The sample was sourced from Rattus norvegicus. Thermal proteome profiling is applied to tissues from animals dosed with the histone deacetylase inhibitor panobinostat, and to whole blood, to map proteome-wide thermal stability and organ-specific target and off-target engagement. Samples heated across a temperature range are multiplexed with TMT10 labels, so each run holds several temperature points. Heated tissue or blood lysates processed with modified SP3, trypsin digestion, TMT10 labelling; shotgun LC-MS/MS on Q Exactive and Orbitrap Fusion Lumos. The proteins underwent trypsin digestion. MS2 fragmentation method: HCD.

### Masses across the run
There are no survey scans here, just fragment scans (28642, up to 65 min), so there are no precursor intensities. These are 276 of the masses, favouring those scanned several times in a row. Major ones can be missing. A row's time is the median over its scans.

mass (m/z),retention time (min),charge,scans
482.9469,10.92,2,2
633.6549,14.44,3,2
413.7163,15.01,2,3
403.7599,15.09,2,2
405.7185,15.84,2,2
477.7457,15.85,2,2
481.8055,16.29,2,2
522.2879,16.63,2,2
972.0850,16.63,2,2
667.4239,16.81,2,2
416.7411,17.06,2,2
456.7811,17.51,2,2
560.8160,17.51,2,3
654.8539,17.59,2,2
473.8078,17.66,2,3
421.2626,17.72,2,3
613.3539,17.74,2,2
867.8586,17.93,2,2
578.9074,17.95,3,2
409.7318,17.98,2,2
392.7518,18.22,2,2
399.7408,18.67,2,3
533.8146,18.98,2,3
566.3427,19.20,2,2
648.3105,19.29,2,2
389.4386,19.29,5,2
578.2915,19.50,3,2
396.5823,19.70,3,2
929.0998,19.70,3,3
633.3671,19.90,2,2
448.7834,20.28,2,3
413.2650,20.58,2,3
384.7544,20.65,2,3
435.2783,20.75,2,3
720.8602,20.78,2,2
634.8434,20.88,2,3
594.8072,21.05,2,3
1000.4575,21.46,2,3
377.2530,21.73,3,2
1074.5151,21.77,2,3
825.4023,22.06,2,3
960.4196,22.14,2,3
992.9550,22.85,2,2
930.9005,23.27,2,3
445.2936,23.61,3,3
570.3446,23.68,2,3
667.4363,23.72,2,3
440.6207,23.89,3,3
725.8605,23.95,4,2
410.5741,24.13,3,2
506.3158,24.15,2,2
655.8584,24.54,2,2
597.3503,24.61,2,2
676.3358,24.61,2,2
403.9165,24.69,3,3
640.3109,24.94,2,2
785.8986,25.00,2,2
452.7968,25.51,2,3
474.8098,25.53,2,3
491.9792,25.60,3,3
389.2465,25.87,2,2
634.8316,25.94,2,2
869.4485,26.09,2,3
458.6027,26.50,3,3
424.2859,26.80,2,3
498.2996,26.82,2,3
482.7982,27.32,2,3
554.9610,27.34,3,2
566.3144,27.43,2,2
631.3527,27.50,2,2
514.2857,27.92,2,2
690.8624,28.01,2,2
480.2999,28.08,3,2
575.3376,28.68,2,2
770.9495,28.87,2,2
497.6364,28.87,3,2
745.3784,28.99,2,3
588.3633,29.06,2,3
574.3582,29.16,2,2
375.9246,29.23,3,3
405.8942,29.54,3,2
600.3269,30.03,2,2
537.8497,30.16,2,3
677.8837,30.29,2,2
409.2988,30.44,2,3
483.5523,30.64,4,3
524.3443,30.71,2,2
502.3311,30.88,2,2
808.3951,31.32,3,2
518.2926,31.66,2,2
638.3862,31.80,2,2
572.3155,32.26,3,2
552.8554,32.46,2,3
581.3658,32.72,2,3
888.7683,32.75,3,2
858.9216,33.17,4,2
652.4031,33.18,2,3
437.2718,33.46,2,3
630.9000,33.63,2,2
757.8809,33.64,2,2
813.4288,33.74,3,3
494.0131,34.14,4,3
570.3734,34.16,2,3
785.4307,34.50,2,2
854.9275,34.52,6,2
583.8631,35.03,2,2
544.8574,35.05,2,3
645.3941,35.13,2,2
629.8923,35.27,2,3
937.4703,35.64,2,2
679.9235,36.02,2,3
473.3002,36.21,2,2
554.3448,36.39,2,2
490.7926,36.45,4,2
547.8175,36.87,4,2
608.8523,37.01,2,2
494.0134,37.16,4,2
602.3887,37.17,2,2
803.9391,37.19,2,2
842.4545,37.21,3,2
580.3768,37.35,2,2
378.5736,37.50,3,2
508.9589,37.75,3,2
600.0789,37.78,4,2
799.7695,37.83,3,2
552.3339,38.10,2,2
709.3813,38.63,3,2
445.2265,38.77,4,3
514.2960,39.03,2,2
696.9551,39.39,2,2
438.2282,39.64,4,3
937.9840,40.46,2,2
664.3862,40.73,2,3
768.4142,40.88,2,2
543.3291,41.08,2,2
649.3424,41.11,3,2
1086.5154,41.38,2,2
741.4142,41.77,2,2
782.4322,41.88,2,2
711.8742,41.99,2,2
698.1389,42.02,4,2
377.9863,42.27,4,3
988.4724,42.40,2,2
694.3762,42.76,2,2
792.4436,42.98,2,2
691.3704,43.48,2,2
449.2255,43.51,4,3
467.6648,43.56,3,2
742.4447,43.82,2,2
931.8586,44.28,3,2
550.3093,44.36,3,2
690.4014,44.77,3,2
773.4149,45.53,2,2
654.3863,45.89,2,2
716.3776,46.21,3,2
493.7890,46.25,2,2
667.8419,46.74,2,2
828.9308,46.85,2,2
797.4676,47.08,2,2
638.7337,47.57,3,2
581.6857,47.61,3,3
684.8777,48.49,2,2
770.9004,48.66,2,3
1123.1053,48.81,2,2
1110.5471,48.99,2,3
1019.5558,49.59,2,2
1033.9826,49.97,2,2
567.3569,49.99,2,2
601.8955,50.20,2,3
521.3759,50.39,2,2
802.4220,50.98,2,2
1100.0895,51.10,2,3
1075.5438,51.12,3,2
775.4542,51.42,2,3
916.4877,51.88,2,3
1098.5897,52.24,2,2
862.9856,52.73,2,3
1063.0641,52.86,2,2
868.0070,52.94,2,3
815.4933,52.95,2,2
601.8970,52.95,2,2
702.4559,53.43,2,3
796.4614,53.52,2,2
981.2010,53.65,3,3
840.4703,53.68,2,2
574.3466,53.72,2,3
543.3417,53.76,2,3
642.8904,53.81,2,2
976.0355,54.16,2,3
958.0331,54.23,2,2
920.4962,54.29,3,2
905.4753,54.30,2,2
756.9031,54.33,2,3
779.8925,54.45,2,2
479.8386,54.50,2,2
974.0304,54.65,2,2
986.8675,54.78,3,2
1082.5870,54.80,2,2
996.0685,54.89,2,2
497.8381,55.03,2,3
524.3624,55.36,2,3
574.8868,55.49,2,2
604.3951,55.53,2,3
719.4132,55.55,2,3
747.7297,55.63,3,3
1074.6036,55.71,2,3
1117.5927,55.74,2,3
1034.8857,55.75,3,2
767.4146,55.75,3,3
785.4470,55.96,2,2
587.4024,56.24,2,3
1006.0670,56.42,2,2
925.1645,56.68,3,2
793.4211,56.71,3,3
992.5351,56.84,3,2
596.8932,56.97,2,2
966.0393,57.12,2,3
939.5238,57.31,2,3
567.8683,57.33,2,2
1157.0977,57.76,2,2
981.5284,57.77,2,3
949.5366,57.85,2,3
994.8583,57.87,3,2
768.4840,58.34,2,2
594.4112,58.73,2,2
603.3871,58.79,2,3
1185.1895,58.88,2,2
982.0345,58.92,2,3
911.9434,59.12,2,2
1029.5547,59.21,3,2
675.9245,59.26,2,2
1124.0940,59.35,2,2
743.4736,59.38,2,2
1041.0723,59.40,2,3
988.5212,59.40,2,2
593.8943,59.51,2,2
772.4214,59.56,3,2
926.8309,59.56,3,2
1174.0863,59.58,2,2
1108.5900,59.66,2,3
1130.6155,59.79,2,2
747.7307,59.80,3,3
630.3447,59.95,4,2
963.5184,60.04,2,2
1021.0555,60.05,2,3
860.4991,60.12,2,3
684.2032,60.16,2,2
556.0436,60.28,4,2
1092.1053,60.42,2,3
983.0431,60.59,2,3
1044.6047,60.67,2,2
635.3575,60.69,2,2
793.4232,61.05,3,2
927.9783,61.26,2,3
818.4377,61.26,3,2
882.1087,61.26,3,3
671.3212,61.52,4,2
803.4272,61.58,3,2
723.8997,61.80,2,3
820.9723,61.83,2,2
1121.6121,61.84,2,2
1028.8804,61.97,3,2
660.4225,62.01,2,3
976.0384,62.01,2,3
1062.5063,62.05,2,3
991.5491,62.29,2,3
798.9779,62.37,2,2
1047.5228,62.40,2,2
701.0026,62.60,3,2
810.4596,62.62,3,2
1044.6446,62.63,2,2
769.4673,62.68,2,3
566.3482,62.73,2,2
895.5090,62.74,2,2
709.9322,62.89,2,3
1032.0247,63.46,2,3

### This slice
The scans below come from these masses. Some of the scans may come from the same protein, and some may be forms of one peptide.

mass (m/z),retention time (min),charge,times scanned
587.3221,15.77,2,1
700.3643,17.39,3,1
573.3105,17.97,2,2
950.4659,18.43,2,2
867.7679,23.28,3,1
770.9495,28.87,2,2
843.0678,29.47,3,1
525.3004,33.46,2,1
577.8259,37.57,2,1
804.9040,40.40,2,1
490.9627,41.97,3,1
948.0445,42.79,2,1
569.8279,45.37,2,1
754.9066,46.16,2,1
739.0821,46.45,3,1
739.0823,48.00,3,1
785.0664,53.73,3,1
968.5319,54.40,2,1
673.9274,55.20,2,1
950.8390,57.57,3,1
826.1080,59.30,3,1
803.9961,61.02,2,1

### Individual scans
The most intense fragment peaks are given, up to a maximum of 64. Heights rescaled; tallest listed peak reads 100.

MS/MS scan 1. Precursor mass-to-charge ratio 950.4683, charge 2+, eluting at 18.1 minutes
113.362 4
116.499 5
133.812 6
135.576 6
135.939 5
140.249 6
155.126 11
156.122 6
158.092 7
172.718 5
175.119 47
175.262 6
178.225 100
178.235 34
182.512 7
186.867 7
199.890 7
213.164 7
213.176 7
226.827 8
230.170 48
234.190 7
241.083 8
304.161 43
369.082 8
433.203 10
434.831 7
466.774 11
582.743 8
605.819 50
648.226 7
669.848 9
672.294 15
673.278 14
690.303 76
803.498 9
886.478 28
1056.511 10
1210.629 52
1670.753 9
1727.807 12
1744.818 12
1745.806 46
Top candidate: (tmt)-SK(tmt)EEYDQEEER (near certain)
Labelled peaks: y1-NH3 at 158.09; y1 at 175.12; cleaved tag at 230.17; y2 at 304.16; y3 at 433.20; b6²⁺ at 605.82; b7²⁺ at 669.85; y5-H2O at 672.29; y5-NH3 at 673.28; y5 at 690.30; b3 at 803.50; b6 at 1210.63

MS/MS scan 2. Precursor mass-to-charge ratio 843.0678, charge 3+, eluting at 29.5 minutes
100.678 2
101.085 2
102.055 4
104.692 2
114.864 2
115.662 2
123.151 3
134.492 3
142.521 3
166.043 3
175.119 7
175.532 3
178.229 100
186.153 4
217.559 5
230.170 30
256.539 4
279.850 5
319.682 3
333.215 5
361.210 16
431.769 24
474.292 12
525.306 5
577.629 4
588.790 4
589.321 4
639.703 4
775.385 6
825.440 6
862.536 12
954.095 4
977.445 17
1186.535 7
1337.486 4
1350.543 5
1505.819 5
Top candidate: (tmt)-MLGEDSDEEDEADTTAGK(tmt)R (very likely)
Labelled peaks: immonium E at 102.06; y1 at 175.12; cleaved tag at 230.17; a1 at 333.22; b1 at 361.21; y6²⁺ at 431.77; b2 at 474.29; y9²⁺ at 589.32; b5 at 775.39; y6 at 862.54; b7 at 977.45

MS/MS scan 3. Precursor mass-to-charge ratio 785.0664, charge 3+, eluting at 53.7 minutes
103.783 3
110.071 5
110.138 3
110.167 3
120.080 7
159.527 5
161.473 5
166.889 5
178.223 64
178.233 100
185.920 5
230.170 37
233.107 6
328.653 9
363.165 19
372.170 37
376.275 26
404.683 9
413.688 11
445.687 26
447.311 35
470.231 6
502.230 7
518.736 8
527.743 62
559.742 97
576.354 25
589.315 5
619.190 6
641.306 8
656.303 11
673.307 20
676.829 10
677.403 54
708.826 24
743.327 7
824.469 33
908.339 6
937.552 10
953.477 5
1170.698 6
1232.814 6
Top candidate: (tmt)-EC(cam)HSM(ox)LDINALFTEAK(tmt) (near certain)
Labelled peaks: immonium H at 110.07; immonium F at 120.08; cleaved tag at 230.17; b3²⁺ at 328.65; b4-H2O²⁺ at 363.17; b4²⁺ at 372.17; y1 at 376.28; b5²⁺ at 445.69; y2 at 447.31; b6²⁺ at 502.23; b7²⁺ at 559.74; y3 at 576.35; b3 at 656.30; b9²⁺ at 673.31; y4 at 677.40; b10²⁺ at 708.83; b4 at 743.33; y5 at 824.47; y6 at 937.55

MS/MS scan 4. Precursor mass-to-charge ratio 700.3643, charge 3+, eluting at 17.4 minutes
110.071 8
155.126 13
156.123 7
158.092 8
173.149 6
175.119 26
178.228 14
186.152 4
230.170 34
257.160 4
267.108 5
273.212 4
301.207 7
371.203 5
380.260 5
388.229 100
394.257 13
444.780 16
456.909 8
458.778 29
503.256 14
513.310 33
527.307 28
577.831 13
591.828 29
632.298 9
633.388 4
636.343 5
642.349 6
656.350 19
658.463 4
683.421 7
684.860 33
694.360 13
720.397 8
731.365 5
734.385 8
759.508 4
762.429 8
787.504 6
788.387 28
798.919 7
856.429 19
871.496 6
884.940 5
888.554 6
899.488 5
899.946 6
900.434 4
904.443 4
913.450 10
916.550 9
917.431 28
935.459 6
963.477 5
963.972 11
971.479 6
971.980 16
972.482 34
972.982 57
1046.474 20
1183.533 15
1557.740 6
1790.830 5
Top candidate: (tmt)-AK(tmt)EEHEEGVEDGGVR (near certain)
Labelled peaks: immonium H at 110.07; y1-NH3 at 158.09; y1 at 175.12; cleaved tag at 230.17; y2-NH3 at 257.16; EH internal at 267.11; a1 at 273.21; b1 at 301.21; y4-NH3 at 371.20; y4 at 388.23; b3²⁺ at 394.26; b4²⁺ at 458.78; y5 at 503.26; b5²⁺ at 527.31; b6²⁺ at 591.83; y6 at 632.30; b7²⁺ at 656.35; b2 at 658.46; b8²⁺ at 684.86; parent-H2O³⁺ at 694.36; y7 at 731.37; a3 at 759.51; b3 at 787.50; y8 at 788.39; b10²⁺ at 798.92; b11²⁺ at 856.43; b12²⁺ at 884.94; a4 at 888.55; y14²⁺ at 899.95; b13-H2O²⁺ at 904.44; b13²⁺ at 913.45; b4 at 916.55; y9 at 917.43; y10 at 1046.47; y11 at 1183.53

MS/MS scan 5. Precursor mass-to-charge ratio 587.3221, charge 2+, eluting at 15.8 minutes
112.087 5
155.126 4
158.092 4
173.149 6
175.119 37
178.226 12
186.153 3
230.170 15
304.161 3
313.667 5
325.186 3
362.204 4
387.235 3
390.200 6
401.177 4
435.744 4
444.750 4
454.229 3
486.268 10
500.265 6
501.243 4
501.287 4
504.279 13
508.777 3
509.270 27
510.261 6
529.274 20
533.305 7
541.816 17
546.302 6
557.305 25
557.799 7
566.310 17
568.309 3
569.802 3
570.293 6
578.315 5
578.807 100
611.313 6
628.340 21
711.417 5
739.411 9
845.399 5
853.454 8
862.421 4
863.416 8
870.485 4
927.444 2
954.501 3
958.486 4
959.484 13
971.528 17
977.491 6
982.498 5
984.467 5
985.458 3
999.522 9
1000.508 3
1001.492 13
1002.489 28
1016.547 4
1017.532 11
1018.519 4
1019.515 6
Top candidate: (tmt)-C(cam)RPLNER (likely)
Labelled peaks: immonium R-NH3 at 112.09; y1-NH3 at 158.09; y1 at 175.12; cleaved tag at 230.17; y2 at 304.16; PLN internal at 325.19; a1 at 362.20; b1 at 390.20; y3-NH3 at 401.18; b5²⁺ at 435.74; PLNE internal at 454.23; b6²⁺ at 500.27; b2-NH3 at 529.27; b2 at 546.30; parent-H2O²⁺ at 578.32; parent-NH3²⁺ at 578.81; y5-NH3 at 611.31; y5 at 628.34; b4-NH3 at 739.41; b5-NH3 at 853.45; b5 at 870.49; a6 at 971.53; b6-NH3 at 982.50; b6 at 999.52

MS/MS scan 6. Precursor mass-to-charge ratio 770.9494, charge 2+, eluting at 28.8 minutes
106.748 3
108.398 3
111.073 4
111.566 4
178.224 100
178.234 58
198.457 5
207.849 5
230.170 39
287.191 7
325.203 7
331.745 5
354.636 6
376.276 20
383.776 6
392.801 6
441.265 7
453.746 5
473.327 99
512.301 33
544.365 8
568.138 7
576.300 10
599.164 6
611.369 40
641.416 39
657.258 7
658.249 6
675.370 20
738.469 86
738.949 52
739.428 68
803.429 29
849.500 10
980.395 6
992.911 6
Top candidate: (tmt)-GM(ox)AAVQPPAPK(tmt) (near certain)
Labelled peaks: cleaved tag at 230.17; b1 at 287.19; y1 at 376.28; b3-CH4SO at 441.27; y2 at 473.33; b4-CH4SO at 512.30; y3 at 544.37; b4 at 576.30; b5-CH4SO at 611.37; y4 at 641.42; b5 at 675.37; y5 at 738.47; parent-CH4SO²⁺ at 738.95; b6-CH4SO at 739.43; b6 at 803.43; y6-NH3 at 849.50

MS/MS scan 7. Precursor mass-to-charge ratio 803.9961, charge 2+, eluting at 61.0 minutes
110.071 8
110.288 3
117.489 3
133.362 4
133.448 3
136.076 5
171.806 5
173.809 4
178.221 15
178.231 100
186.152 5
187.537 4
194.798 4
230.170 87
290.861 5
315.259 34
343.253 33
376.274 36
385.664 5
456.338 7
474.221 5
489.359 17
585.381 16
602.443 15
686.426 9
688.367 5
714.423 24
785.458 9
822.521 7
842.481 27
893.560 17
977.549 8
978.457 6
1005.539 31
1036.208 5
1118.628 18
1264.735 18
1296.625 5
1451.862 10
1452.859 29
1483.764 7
Top candidate: (tmt)-ILEEAGYLIK(tmt) (near certain)
Labelled peaks: immonium Y at 136.08; cleaved tag at 230.17; a1 at 315.26; b1 at 343.25; y1 at 376.27; b2 at 456.34; y2 at 489.36; b3 at 585.38; y3 at 602.44; a4 at 686.43; b4 at 714.42; b5 at 785.46; y5 at 822.52; b6 at 842.48; y6 at 893.56; a7 at 977.55; b7 at 1005.54; b8 at 1118.63; y9 at 1264.74

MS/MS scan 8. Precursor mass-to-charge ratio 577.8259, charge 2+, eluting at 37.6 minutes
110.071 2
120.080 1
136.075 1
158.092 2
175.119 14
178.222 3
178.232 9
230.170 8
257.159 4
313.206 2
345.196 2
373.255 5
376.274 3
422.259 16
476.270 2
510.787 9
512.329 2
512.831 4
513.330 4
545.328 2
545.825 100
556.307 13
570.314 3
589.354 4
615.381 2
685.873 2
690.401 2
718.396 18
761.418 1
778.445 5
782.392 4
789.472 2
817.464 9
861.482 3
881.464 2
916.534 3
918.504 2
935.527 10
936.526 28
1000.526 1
Top candidate: (tmt)-M(ox)YLEVVR (very likely)
Labelled peaks: immonium Y at 136.08; y1-NH3 at 158.09; y1 at 175.12; cleaved tag at 230.17; y2-NH3 at 257.16; y3 at 373.26; b2-CH4SO at 476.27; parent-CH4SO²⁺ at 545.83; b3-CH4SO at 589.35; y5 at 615.38; b4-CH4SO at 718.40; y6-NH3 at 761.42; y6 at 778.45; b4 at 782.39; b5-CH4SO at 817.46; b5 at 881.46; b6-CH4SO at 916.53

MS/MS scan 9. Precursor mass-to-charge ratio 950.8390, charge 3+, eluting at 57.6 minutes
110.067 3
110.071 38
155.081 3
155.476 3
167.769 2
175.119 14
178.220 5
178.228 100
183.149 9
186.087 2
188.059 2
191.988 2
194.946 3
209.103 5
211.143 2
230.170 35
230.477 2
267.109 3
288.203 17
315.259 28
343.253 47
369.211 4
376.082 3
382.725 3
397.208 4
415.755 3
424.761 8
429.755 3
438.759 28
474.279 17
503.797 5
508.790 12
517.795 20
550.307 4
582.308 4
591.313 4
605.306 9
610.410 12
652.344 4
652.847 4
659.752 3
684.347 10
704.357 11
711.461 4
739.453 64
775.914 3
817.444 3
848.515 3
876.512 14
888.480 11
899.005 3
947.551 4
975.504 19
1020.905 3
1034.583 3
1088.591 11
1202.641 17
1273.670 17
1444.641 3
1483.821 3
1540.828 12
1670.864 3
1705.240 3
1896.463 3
Top candidate: (tmt)-IPGLEHASM(ox)EGPIANLSALGTEELR (very likely)
Labelled peaks: immonium H at 110.07; PG internal at 155.08; y1 at 175.12; PI-CO internal at 183.15; AN internal at 186.09; HA internal at 209.10; PI internal at 211.14; cleaved tag at 230.17; EH internal at 267.11; y2 at 288.20; a1 at 315.26; b1 at 343.25; PGLE internal at 397.21; b6-H2O²⁺ at 429.76; b6²⁺ at 438.76; b7²⁺ at 474.28; b8-H2O²⁺ at 508.79; b8²⁺ at 517.80; b9-H2O²⁺ at 582.31; b9²⁺ at 591.31; PGLEHA internal at 605.31; b4 at 610.41; b11²⁺ at 684.35; y6 at 704.36; a5 at 711.46; b5 at 739.45; y7 at 817.44; a6 at 848.52; b6 at 876.51; y8 at 888.48; b7 at 947.55; y9 at 975.50; b8 at 1034.58; y10 at 1088.59; y11 at 1202.64; y12 at 1273.67; y14 at 1483.82; y15 at 1540.83

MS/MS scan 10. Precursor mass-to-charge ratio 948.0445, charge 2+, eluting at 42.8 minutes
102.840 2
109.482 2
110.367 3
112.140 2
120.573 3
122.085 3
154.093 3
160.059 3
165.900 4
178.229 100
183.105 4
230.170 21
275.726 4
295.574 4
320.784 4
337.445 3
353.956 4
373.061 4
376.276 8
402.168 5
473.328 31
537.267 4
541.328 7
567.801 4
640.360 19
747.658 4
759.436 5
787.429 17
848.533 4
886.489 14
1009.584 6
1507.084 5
Top candidate: (tmt)-GPNAAFVPPAAAEPK(tmt) (very likely)
Labelled peaks: cleaved tag at 230.17; y1 at 376.28; y2 at 473.33; PPAAAE internal at 537.27; b5 at 640.36; a6 at 759.44; b6 at 787.43; b7 at 886.49; y8 at 1009.58

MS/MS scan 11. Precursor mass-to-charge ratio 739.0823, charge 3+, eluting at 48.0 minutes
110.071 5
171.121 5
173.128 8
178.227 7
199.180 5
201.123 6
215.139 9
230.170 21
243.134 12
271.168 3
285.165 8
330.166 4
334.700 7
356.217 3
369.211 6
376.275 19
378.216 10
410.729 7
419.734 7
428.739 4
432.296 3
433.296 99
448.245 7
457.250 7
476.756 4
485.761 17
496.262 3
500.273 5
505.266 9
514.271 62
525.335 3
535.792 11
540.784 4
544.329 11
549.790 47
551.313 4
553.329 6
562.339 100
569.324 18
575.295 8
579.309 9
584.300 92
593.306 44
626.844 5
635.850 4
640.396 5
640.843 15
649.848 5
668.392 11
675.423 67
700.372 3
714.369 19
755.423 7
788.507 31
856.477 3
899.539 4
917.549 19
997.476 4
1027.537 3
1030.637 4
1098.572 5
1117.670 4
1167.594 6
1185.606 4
Top candidate: (tmt)-VSH(ox)VSTGGGASLELLEGK(tmt) (likely)
Labelled peaks: immonium H at 110.07; SL-CO internal at 173.13; SL internal at 201.12; LE-CO internal at 215.14; cleaved tag at 230.17; LE internal at 243.13; b3²⁺ at 285.17; SLE internal at 330.17; b4²⁺ at 334.70; LEL internal at 356.22; b5-H2O²⁺ at 369.21; y1 at 376.28; b5²⁺ at 378.22; b6-H2O²⁺ at 419.73; b6²⁺ at 428.74; y2 at 433.30; b7-H2O²⁺ at 448.25; b7²⁺ at 457.25; b8-H2O²⁺ at 476.76; b8²⁺ at 485.76; b9-H2O²⁺ at 505.27; b9²⁺ at 514.27; b10-H2O²⁺ at 540.78; y3-H2O at 544.33; b10²⁺ at 549.79; b3-H2O at 551.31; y3 at 562.34; b3 at 569.32; b11-H2O²⁺ at 584.30; b11²⁺ at 593.31; a4 at 640.40; b12-H2O²⁺ at 640.84; b12²⁺ at 649.85; b4 at 668.39; y4 at 675.42; b13²⁺ at 714.37; b5 at 755.42; y5 at 788.51; b6 at 856.48; y6-H2O at 899.54; y6 at 917.55; b9 at 1027.54; y7 at 1030.64; b10 at 1098.57; y8 at 1117.67; b11-H2O at 1167.59; b11 at 1185.61

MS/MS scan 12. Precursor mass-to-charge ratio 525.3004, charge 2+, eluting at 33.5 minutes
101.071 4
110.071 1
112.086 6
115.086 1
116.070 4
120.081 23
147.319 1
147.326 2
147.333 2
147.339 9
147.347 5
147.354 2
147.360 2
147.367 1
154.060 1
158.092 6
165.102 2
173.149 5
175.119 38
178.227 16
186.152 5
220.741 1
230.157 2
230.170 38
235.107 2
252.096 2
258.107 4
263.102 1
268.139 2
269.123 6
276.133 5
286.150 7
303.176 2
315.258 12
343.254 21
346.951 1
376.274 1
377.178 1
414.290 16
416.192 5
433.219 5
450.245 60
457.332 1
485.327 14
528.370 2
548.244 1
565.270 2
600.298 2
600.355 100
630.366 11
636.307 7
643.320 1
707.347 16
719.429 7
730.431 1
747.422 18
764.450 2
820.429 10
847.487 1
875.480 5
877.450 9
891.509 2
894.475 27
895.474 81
Top candidate: (tmt)-LAADFQR (near certain)
Labelled peaks: immonium Q at 101.07; immonium R-NH3 at 112.09; immonium F at 120.08; y1-NH3 at 158.09; y1 at 175.12; cleaved tag at 230.17; DF-CO internal at 235.11; AAD internal at 258.11; DF internal at 263.10; FQ internal at 276.13; y2-NH3 at 286.15; y2 at 303.18; a1 at 315.26; b1 at 343.25; b2 at 414.29; y3-NH3 at 433.22; y3 at 450.25; a3 at 457.33; b3 at 485.33; y4-NH3 at 548.24; y4 at 565.27; b4 at 600.36; y5 at 636.31; y6 at 707.35; a5 at 719.43; b5 at 747.42; a6 at 847.49; b6 at 875.48

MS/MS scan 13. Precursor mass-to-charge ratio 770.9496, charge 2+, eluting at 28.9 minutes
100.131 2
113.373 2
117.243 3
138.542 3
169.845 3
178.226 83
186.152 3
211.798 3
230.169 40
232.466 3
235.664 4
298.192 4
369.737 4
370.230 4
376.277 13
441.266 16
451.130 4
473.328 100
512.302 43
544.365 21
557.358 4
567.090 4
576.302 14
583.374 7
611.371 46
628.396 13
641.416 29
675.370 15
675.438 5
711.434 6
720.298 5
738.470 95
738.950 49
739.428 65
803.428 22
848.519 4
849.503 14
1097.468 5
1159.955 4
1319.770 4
Same precursor as scan 6 and at about the same time. The peaks in common include scan 6's b4, b5, b6, y1, y2, y3, y4 and y5.
Top candidate: (tmt)-GM(ox)AAVQPPAPK(tmt) (near certain)
Labelled peaks: cleaved tag at 230.17; y5²⁺ at 369.74; b2-CH4SO at 370.23; y1 at 376.28; b3-CH4SO at 441.27; y2 at 473.33; b4-CH4SO at 512.30; y3 at 544.37; b4 at 576.30; b5-CH4SO at 611.37; y4 at 641.42; b5 at 675.37; y5 at 738.47; parent-CH4SO²⁺ at 738.95; b6-CH4SO at 739.43; b6 at 803.43; y6-NH3 at 849.50

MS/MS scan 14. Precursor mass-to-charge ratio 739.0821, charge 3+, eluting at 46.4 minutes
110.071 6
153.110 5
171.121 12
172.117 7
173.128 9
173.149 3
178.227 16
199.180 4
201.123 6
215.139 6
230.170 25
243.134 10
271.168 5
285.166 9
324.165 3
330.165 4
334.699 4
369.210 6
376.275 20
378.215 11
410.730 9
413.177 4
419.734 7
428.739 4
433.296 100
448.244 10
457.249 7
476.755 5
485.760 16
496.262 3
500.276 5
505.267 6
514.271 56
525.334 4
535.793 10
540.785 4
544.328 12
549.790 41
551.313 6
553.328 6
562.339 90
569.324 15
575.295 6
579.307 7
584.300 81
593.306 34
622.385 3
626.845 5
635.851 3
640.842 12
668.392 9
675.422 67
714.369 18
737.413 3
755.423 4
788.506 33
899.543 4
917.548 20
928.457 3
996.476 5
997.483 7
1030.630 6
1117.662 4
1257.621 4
Top candidate: (tmt)-VSH(ox)VSTGGGASLELLEGK(tmt) (likely)
Labelled peaks: immonium H at 110.07; SL-CO internal at 173.13; SL internal at 201.12; LE-CO internal at 215.14; cleaved tag at 230.17; LE internal at 243.13; b3²⁺ at 285.17; SLE internal at 330.17; b4²⁺ at 334.70; b5-H2O²⁺ at 369.21; y1 at 376.28; b5²⁺ at 378.22; b6-H2O²⁺ at 419.73; b6²⁺ at 428.74; y2 at 433.30; b7-H2O²⁺ at 448.24; b7²⁺ at 457.25; b8-H2O²⁺ at 476.76; b8²⁺ at 485.76; b9-H2O²⁺ at 505.27; b9²⁺ at 514.27; b10-H2O²⁺ at 540.79; y3-H2O at 544.33; b10²⁺ at 549.79; b3-H2O at 551.31; y3 at 562.34; b3 at 569.32; b11-H2O²⁺ at 584.30; b11²⁺ at 593.31; b12-H2O²⁺ at 640.84; b4 at 668.39; y4 at 675.42; b13²⁺ at 714.37; b5-H2O at 737.41; b5 at 755.42; y5 at 788.51; y6-H2O at 899.54; y6 at 917.55; y7 at 1030.63; y8 at 1117.66

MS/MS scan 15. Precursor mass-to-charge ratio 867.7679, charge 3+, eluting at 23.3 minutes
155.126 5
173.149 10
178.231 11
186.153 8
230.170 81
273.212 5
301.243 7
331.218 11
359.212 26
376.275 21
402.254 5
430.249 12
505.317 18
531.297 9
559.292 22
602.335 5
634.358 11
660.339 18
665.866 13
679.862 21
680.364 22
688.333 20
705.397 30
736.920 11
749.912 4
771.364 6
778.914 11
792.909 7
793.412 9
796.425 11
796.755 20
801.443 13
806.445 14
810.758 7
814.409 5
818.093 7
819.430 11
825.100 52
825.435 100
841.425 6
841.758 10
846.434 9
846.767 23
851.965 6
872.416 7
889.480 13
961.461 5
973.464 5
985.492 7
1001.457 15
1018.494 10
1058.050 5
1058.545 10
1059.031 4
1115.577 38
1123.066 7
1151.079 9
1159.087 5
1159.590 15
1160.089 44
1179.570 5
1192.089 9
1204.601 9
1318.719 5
Top candidate: (tmt)-EAEEM(ox)TEK(tmt)PEM(ox)TAEEK(tmt) (near certain)
Labelled peaks: cleaved tag at 230.17; a1 at 331.22; b1 at 359.21; y1 at 376.28; a2 at 402.25; b2 at 430.25; y2 at 505.32; a3 at 531.30; b3 at 559.29; y3 at 634.36; a4 at 660.34; b4 at 688.33; y4 at 705.40; y5 at 806.45; parent-CH4SO³⁺ at 846.43; parent-CH4SO³⁺ isotope at 846.77; b6-CH4SO at 872.42; y6-CH4SO at 889.48; b7-CH4SO at 1001.46; y8-CH4SO at 1115.58; y8 at 1179.57

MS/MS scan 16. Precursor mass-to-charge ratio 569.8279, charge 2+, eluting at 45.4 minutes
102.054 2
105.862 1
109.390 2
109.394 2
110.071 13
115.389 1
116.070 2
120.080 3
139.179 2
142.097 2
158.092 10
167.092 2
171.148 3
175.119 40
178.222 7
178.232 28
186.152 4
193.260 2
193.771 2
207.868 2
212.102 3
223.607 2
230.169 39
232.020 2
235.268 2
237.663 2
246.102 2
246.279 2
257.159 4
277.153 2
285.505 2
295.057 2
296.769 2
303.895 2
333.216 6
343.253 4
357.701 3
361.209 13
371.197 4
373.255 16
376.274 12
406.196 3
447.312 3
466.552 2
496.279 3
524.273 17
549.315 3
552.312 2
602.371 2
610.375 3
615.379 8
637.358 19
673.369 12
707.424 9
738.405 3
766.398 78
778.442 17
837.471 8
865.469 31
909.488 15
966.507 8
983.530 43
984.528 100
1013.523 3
Against scan 8, this peptide measures about 16.00 Da lighter. The peaks in common include that scan's y1, y3, y5 and y6. Shifted by that mass: that scan's b4 to 766.40, b5 to 865.47.
Top candidate: (tmt)-MYLEVVR (near certain)
Labelled peaks: immonium E at 102.05; y1-NH3 at 158.09; y1 at 175.12; cleaved tag at 230.17; y2-NH3 at 257.16; YL internal at 277.15; a1 at 333.22; b1 at 361.21; y3 at 373.26; YLE internal at 406.20; a2 at 496.28; b2 at 524.27; y5 at 615.38; b3 at 637.36; a4 at 738.41; b4 at 766.40; y6 at 778.44; a5 at 837.47; b5 at 865.47

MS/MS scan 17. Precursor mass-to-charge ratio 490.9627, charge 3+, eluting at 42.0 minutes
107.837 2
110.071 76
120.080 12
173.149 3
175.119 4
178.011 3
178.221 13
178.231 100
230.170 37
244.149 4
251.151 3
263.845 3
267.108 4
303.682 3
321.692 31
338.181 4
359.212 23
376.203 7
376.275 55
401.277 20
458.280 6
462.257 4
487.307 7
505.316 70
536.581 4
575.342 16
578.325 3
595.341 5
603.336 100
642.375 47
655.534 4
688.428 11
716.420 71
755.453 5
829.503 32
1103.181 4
Top candidate: (tmt)-EMLLLHEK(tmt) (near certain)
Labelled peaks: immonium H at 110.07; cleaved tag at 230.17; LH internal at 251.15; HE internal at 267.11; y3²⁺ at 321.69; b1 at 359.21; y1 at 376.28; a2 at 462.26; y2-H2O at 487.31; y2 at 505.32; a3 at 575.34; b3 at 603.34; y3 at 642.38; a4 at 688.43; b4 at 716.42; y4 at 755.45; b5 at 829.50

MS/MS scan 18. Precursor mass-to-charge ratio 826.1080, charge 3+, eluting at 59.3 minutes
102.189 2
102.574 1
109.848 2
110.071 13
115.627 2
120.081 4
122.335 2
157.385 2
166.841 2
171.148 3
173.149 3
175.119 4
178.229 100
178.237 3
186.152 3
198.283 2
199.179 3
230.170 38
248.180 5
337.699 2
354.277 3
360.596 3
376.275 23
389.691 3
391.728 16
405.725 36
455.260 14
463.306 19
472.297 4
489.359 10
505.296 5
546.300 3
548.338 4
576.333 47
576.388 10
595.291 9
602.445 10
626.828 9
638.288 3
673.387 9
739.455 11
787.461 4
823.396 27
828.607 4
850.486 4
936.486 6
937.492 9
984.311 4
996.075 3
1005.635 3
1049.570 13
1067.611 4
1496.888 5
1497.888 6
Top candidate: (tmt)-AFGAPHVVEDEIDQYLSK(tmt) (near certain)
Labelled peaks: immonium H at 110.07; immonium F at 120.08; cleaved tag at 230.17; y1 at 376.28; b6²⁺ at 405.73; b7²⁺ at 455.26; y2 at 463.31; b3 at 505.30; a4 at 548.34; b4 at 576.33; y3 at 576.39; b10²⁺ at 626.83; b5 at 673.39; y4 at 739.46; y5-NH3 at 850.49

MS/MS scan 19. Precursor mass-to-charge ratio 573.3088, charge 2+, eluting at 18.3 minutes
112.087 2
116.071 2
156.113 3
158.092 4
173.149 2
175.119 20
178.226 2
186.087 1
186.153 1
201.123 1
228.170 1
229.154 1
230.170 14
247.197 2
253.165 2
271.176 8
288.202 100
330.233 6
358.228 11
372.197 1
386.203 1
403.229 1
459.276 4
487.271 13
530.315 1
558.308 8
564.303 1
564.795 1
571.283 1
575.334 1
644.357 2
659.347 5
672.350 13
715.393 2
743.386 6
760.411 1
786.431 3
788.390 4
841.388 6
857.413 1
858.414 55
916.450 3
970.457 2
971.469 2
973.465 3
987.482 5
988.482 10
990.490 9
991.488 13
Top candidate: (tmt)-QEANADLR (near certain)
Labelled peaks: immonium R-NH3 at 112.09; y1-NH3 at 158.09; y1 at 175.12; AN internal at 186.09; cleaved tag at 230.17; y2-NH3 at 271.18; y2 at 288.20; a1 at 330.23; b1 at 358.23; y3-NH3 at 386.20; y3 at 403.23; a2 at 459.28; b2 at 487.27; a3 at 530.32; b3 at 558.31; parent-H2O²⁺ at 564.30; parent-NH3²⁺ at 564.80; y5-NH3 at 571.28; a4 at 644.36; y6 at 659.35; b4 at 672.35; a5 at 715.39; b5 at 743.39; y7 at 788.39; b6-NH3 at 841.39; b6 at 858.41

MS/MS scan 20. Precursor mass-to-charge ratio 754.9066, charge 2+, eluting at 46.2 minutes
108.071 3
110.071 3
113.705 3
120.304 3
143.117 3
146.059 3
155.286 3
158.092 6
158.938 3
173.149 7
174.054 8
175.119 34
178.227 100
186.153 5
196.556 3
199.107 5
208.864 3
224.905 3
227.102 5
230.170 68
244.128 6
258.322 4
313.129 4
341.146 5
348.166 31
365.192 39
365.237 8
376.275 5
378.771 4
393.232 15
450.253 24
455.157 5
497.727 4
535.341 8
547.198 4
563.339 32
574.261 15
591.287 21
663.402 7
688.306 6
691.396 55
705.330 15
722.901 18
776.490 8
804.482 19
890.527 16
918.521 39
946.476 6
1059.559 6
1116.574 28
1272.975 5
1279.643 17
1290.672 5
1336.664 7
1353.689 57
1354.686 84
Top candidate: (tmt)-YGLQLNPEW(kyn)R (very likely)
Labelled peaks: y1-NH3 at 158.09; y1 at 175.12; PE-CO internal at 199.11; PE internal at 227.10; cleaved tag at 230.17; NPE internal at 341.15; y2-NH3 at 348.17; y2 at 365.19; a1 at 365.24; b1 at 393.23; b2 at 450.25; a3 at 535.34; b3 at 563.34; y4-NH3 at 574.26; y4 at 591.29; a4 at 663.40; y5-NH3 at 688.31; b4 at 691.40; y5 at 705.33; a5 at 776.49; b5 at 804.48; a6 at 890.53; b6 at 918.52; y7 at 946.48; y8 at 1059.56; y9 at 1116.57

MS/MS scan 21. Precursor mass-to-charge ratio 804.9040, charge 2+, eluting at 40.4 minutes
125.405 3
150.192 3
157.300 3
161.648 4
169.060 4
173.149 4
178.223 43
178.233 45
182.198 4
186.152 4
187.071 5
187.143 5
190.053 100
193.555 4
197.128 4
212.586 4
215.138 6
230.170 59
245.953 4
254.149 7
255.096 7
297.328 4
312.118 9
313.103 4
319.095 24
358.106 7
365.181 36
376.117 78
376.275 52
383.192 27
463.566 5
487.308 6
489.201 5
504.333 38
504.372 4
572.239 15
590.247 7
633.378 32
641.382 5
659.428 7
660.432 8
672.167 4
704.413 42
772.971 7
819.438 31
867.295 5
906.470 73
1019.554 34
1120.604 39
Top candidate: (ac)-M(ox)EGLTLSDAEQK(tmt) (near certain)
Labelled peaks: EG-H2O internal at 169.06; EG internal at 187.07; LT-CO internal at 187.14; b1 at 190.05; LT-H2O internal at 197.13; LT internal at 215.14; cleaved tag at 230.17; b2-CH4SO at 255.10; b3-CH4SO at 312.12; b2 at 319.10; b3-H2O at 358.11; b3 at 376.12; y1 at 376.28; y2-NH3 at 487.31; b4 at 489.20; y2 at 504.33; b5-H2O at 572.24; b5 at 590.25; y3 at 633.38; y4 at 704.41; y5 at 819.44; y6 at 906.47; y7 at 1019.55; y8 at 1120.60

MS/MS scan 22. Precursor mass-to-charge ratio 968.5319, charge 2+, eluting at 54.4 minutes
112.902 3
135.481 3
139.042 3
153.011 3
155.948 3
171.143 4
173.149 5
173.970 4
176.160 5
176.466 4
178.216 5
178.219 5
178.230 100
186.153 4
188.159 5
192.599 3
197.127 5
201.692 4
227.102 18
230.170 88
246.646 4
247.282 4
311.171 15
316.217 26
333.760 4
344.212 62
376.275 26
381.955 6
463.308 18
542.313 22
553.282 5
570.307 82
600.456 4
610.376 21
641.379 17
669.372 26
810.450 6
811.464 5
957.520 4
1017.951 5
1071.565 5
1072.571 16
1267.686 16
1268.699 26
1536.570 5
Top candidate: (tmt)-NPEVPVNFAEFSK(tmt) (near certain)
Labelled peaks: VP internal at 197.13; PE internal at 227.10; cleaved tag at 230.17; PVN internal at 311.17; a1 at 316.22; b1 at 344.21; y1 at 376.28; y2 at 463.31; a3 at 542.31; b3-NH3 at 553.28; b3 at 570.31; y3 at 610.38; a4 at 641.38; b4 at 669.37; y5 at 810.45; y6 at 957.52; y7 at 1071.57; y9 at 1267.69

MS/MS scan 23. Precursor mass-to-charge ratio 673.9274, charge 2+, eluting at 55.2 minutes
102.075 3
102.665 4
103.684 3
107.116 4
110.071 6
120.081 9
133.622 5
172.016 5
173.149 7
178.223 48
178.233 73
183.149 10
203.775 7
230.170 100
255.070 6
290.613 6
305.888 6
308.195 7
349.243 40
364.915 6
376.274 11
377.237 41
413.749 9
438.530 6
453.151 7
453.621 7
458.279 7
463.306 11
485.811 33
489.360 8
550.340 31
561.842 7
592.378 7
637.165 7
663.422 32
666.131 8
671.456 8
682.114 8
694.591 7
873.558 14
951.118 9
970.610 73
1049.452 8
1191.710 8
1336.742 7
Top candidate: (tmt)-FPPILSSK(tmt) (very likely)
Labelled peaks: immonium F at 120.08; cleaved tag at 230.17; PPI internal at 308.20; a1 at 349.24; y1 at 376.27; b1 at 377.24; y2 at 463.31; y7²⁺ at 485.81; y3 at 550.34; y4 at 663.42; y6 at 873.56; y7 at 970.61

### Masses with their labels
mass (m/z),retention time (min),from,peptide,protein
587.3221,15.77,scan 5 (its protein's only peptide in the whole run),(tmt)-C(cam)RPLNER (uncertain),"Kif3a, if the peptide is right (rests on one peptide)"
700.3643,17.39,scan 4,(tmt)-AK(tmt)EEHEEGVEDGGVR,Slc4a1ap
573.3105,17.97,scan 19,(tmt)-QEANADLR,Nectin2
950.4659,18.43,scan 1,(tmt)-SK(tmt)EEYDQEEER,Cfap36
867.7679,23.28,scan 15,(tmt)-EAEEM(ox)TEK(tmt)PEM(ox)TAEEK(tmt),Cfap36
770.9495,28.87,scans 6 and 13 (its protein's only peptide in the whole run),(tmt)-GM(ox)AAVQPPAPK(tmt),Fscb (rests on one peptide)
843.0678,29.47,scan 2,(tmt)-MLGEDSDEEDEADTTAGK(tmt)R,Slc4a1ap
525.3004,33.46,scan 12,(tmt)-LAADFQR,Ufl1
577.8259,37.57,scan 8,(tmt)-M(ox)YLEVVR,Ufl1
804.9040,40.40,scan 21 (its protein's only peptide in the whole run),(ac)-M(ox)EGLTLSDAEQK(tmt),Reps1 (rests on one peptide)
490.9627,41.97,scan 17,(tmt)-EMLLLHEK(tmt),Bloc1s6
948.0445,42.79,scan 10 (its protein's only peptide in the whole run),(tmt)-GPNAAFVPPAAAEPK(tmt),Src (rests on one peptide)
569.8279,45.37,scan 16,(tmt)-MYLEVVR,Ufl1
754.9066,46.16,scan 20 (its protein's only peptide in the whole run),(tmt)-YGLQLNPEW(kyn)R,Pih1d1 (rests on one peptide)
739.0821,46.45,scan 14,(tmt)-VSH(ox)VSTGGGASLELLEGK(tmt) (uncertain),"Pgk1, if the peptide is right"
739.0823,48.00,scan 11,(tmt)-VSH(ox)VSTGGGASLELLEGK(tmt) (uncertain),"Pgk1, if the peptide is right"
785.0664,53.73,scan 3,(tmt)-EC(cam)HSM(ox)LDINALFTEAK(tmt),Bloc1s6
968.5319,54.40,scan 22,(tmt)-NPEVPVNFAEFSK(tmt),Hmgb3
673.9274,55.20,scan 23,(tmt)-FPPILSSK(tmt),Slc4a1ap
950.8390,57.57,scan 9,(tmt)-IPGLEHASM(ox)EGPIANLSALGTEELR,Cfap36
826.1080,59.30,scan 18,(tmt)-AFGAPHVVEDEIDQYLSK(tmt),Nploc4
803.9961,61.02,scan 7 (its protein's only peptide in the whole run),(tmt)-ILEEAGYLIK(tmt),Cyp2a1 (or a close relative) (rests on one peptide)

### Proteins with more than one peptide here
- Scans 1, 9 and 15: 3 peptides of Cilia- and flagella-associated protein 36 (Cfap36, Q4V8E4). These scans cover residues 164-174, 247-271 and 308-323 of its 343 residues.
- Scans 2, 4 and 23: 3 peptides of Solute carrier family 4 member 1 adaptor protein (Slc4a1ap, A0A8I6A1K0). These scans cover residues 253-271, 605-619 and 700-707 of its 738 residues.
- Scans 3 and 17: 2 peptides of Biogenesis of lysosome-related organelles complex 1 subunit 6 (Bloc1s6, Q4V8A6). These scans cover residues 94-109 and 121-128 of its 172 residues.
- Scans 8, 12 and 16: 2 peptides of E3 UFM1-protein ligase 1 (Ufl1, B2GV24). These scans cover residues 11-17 and 512-518 of its 793 residues.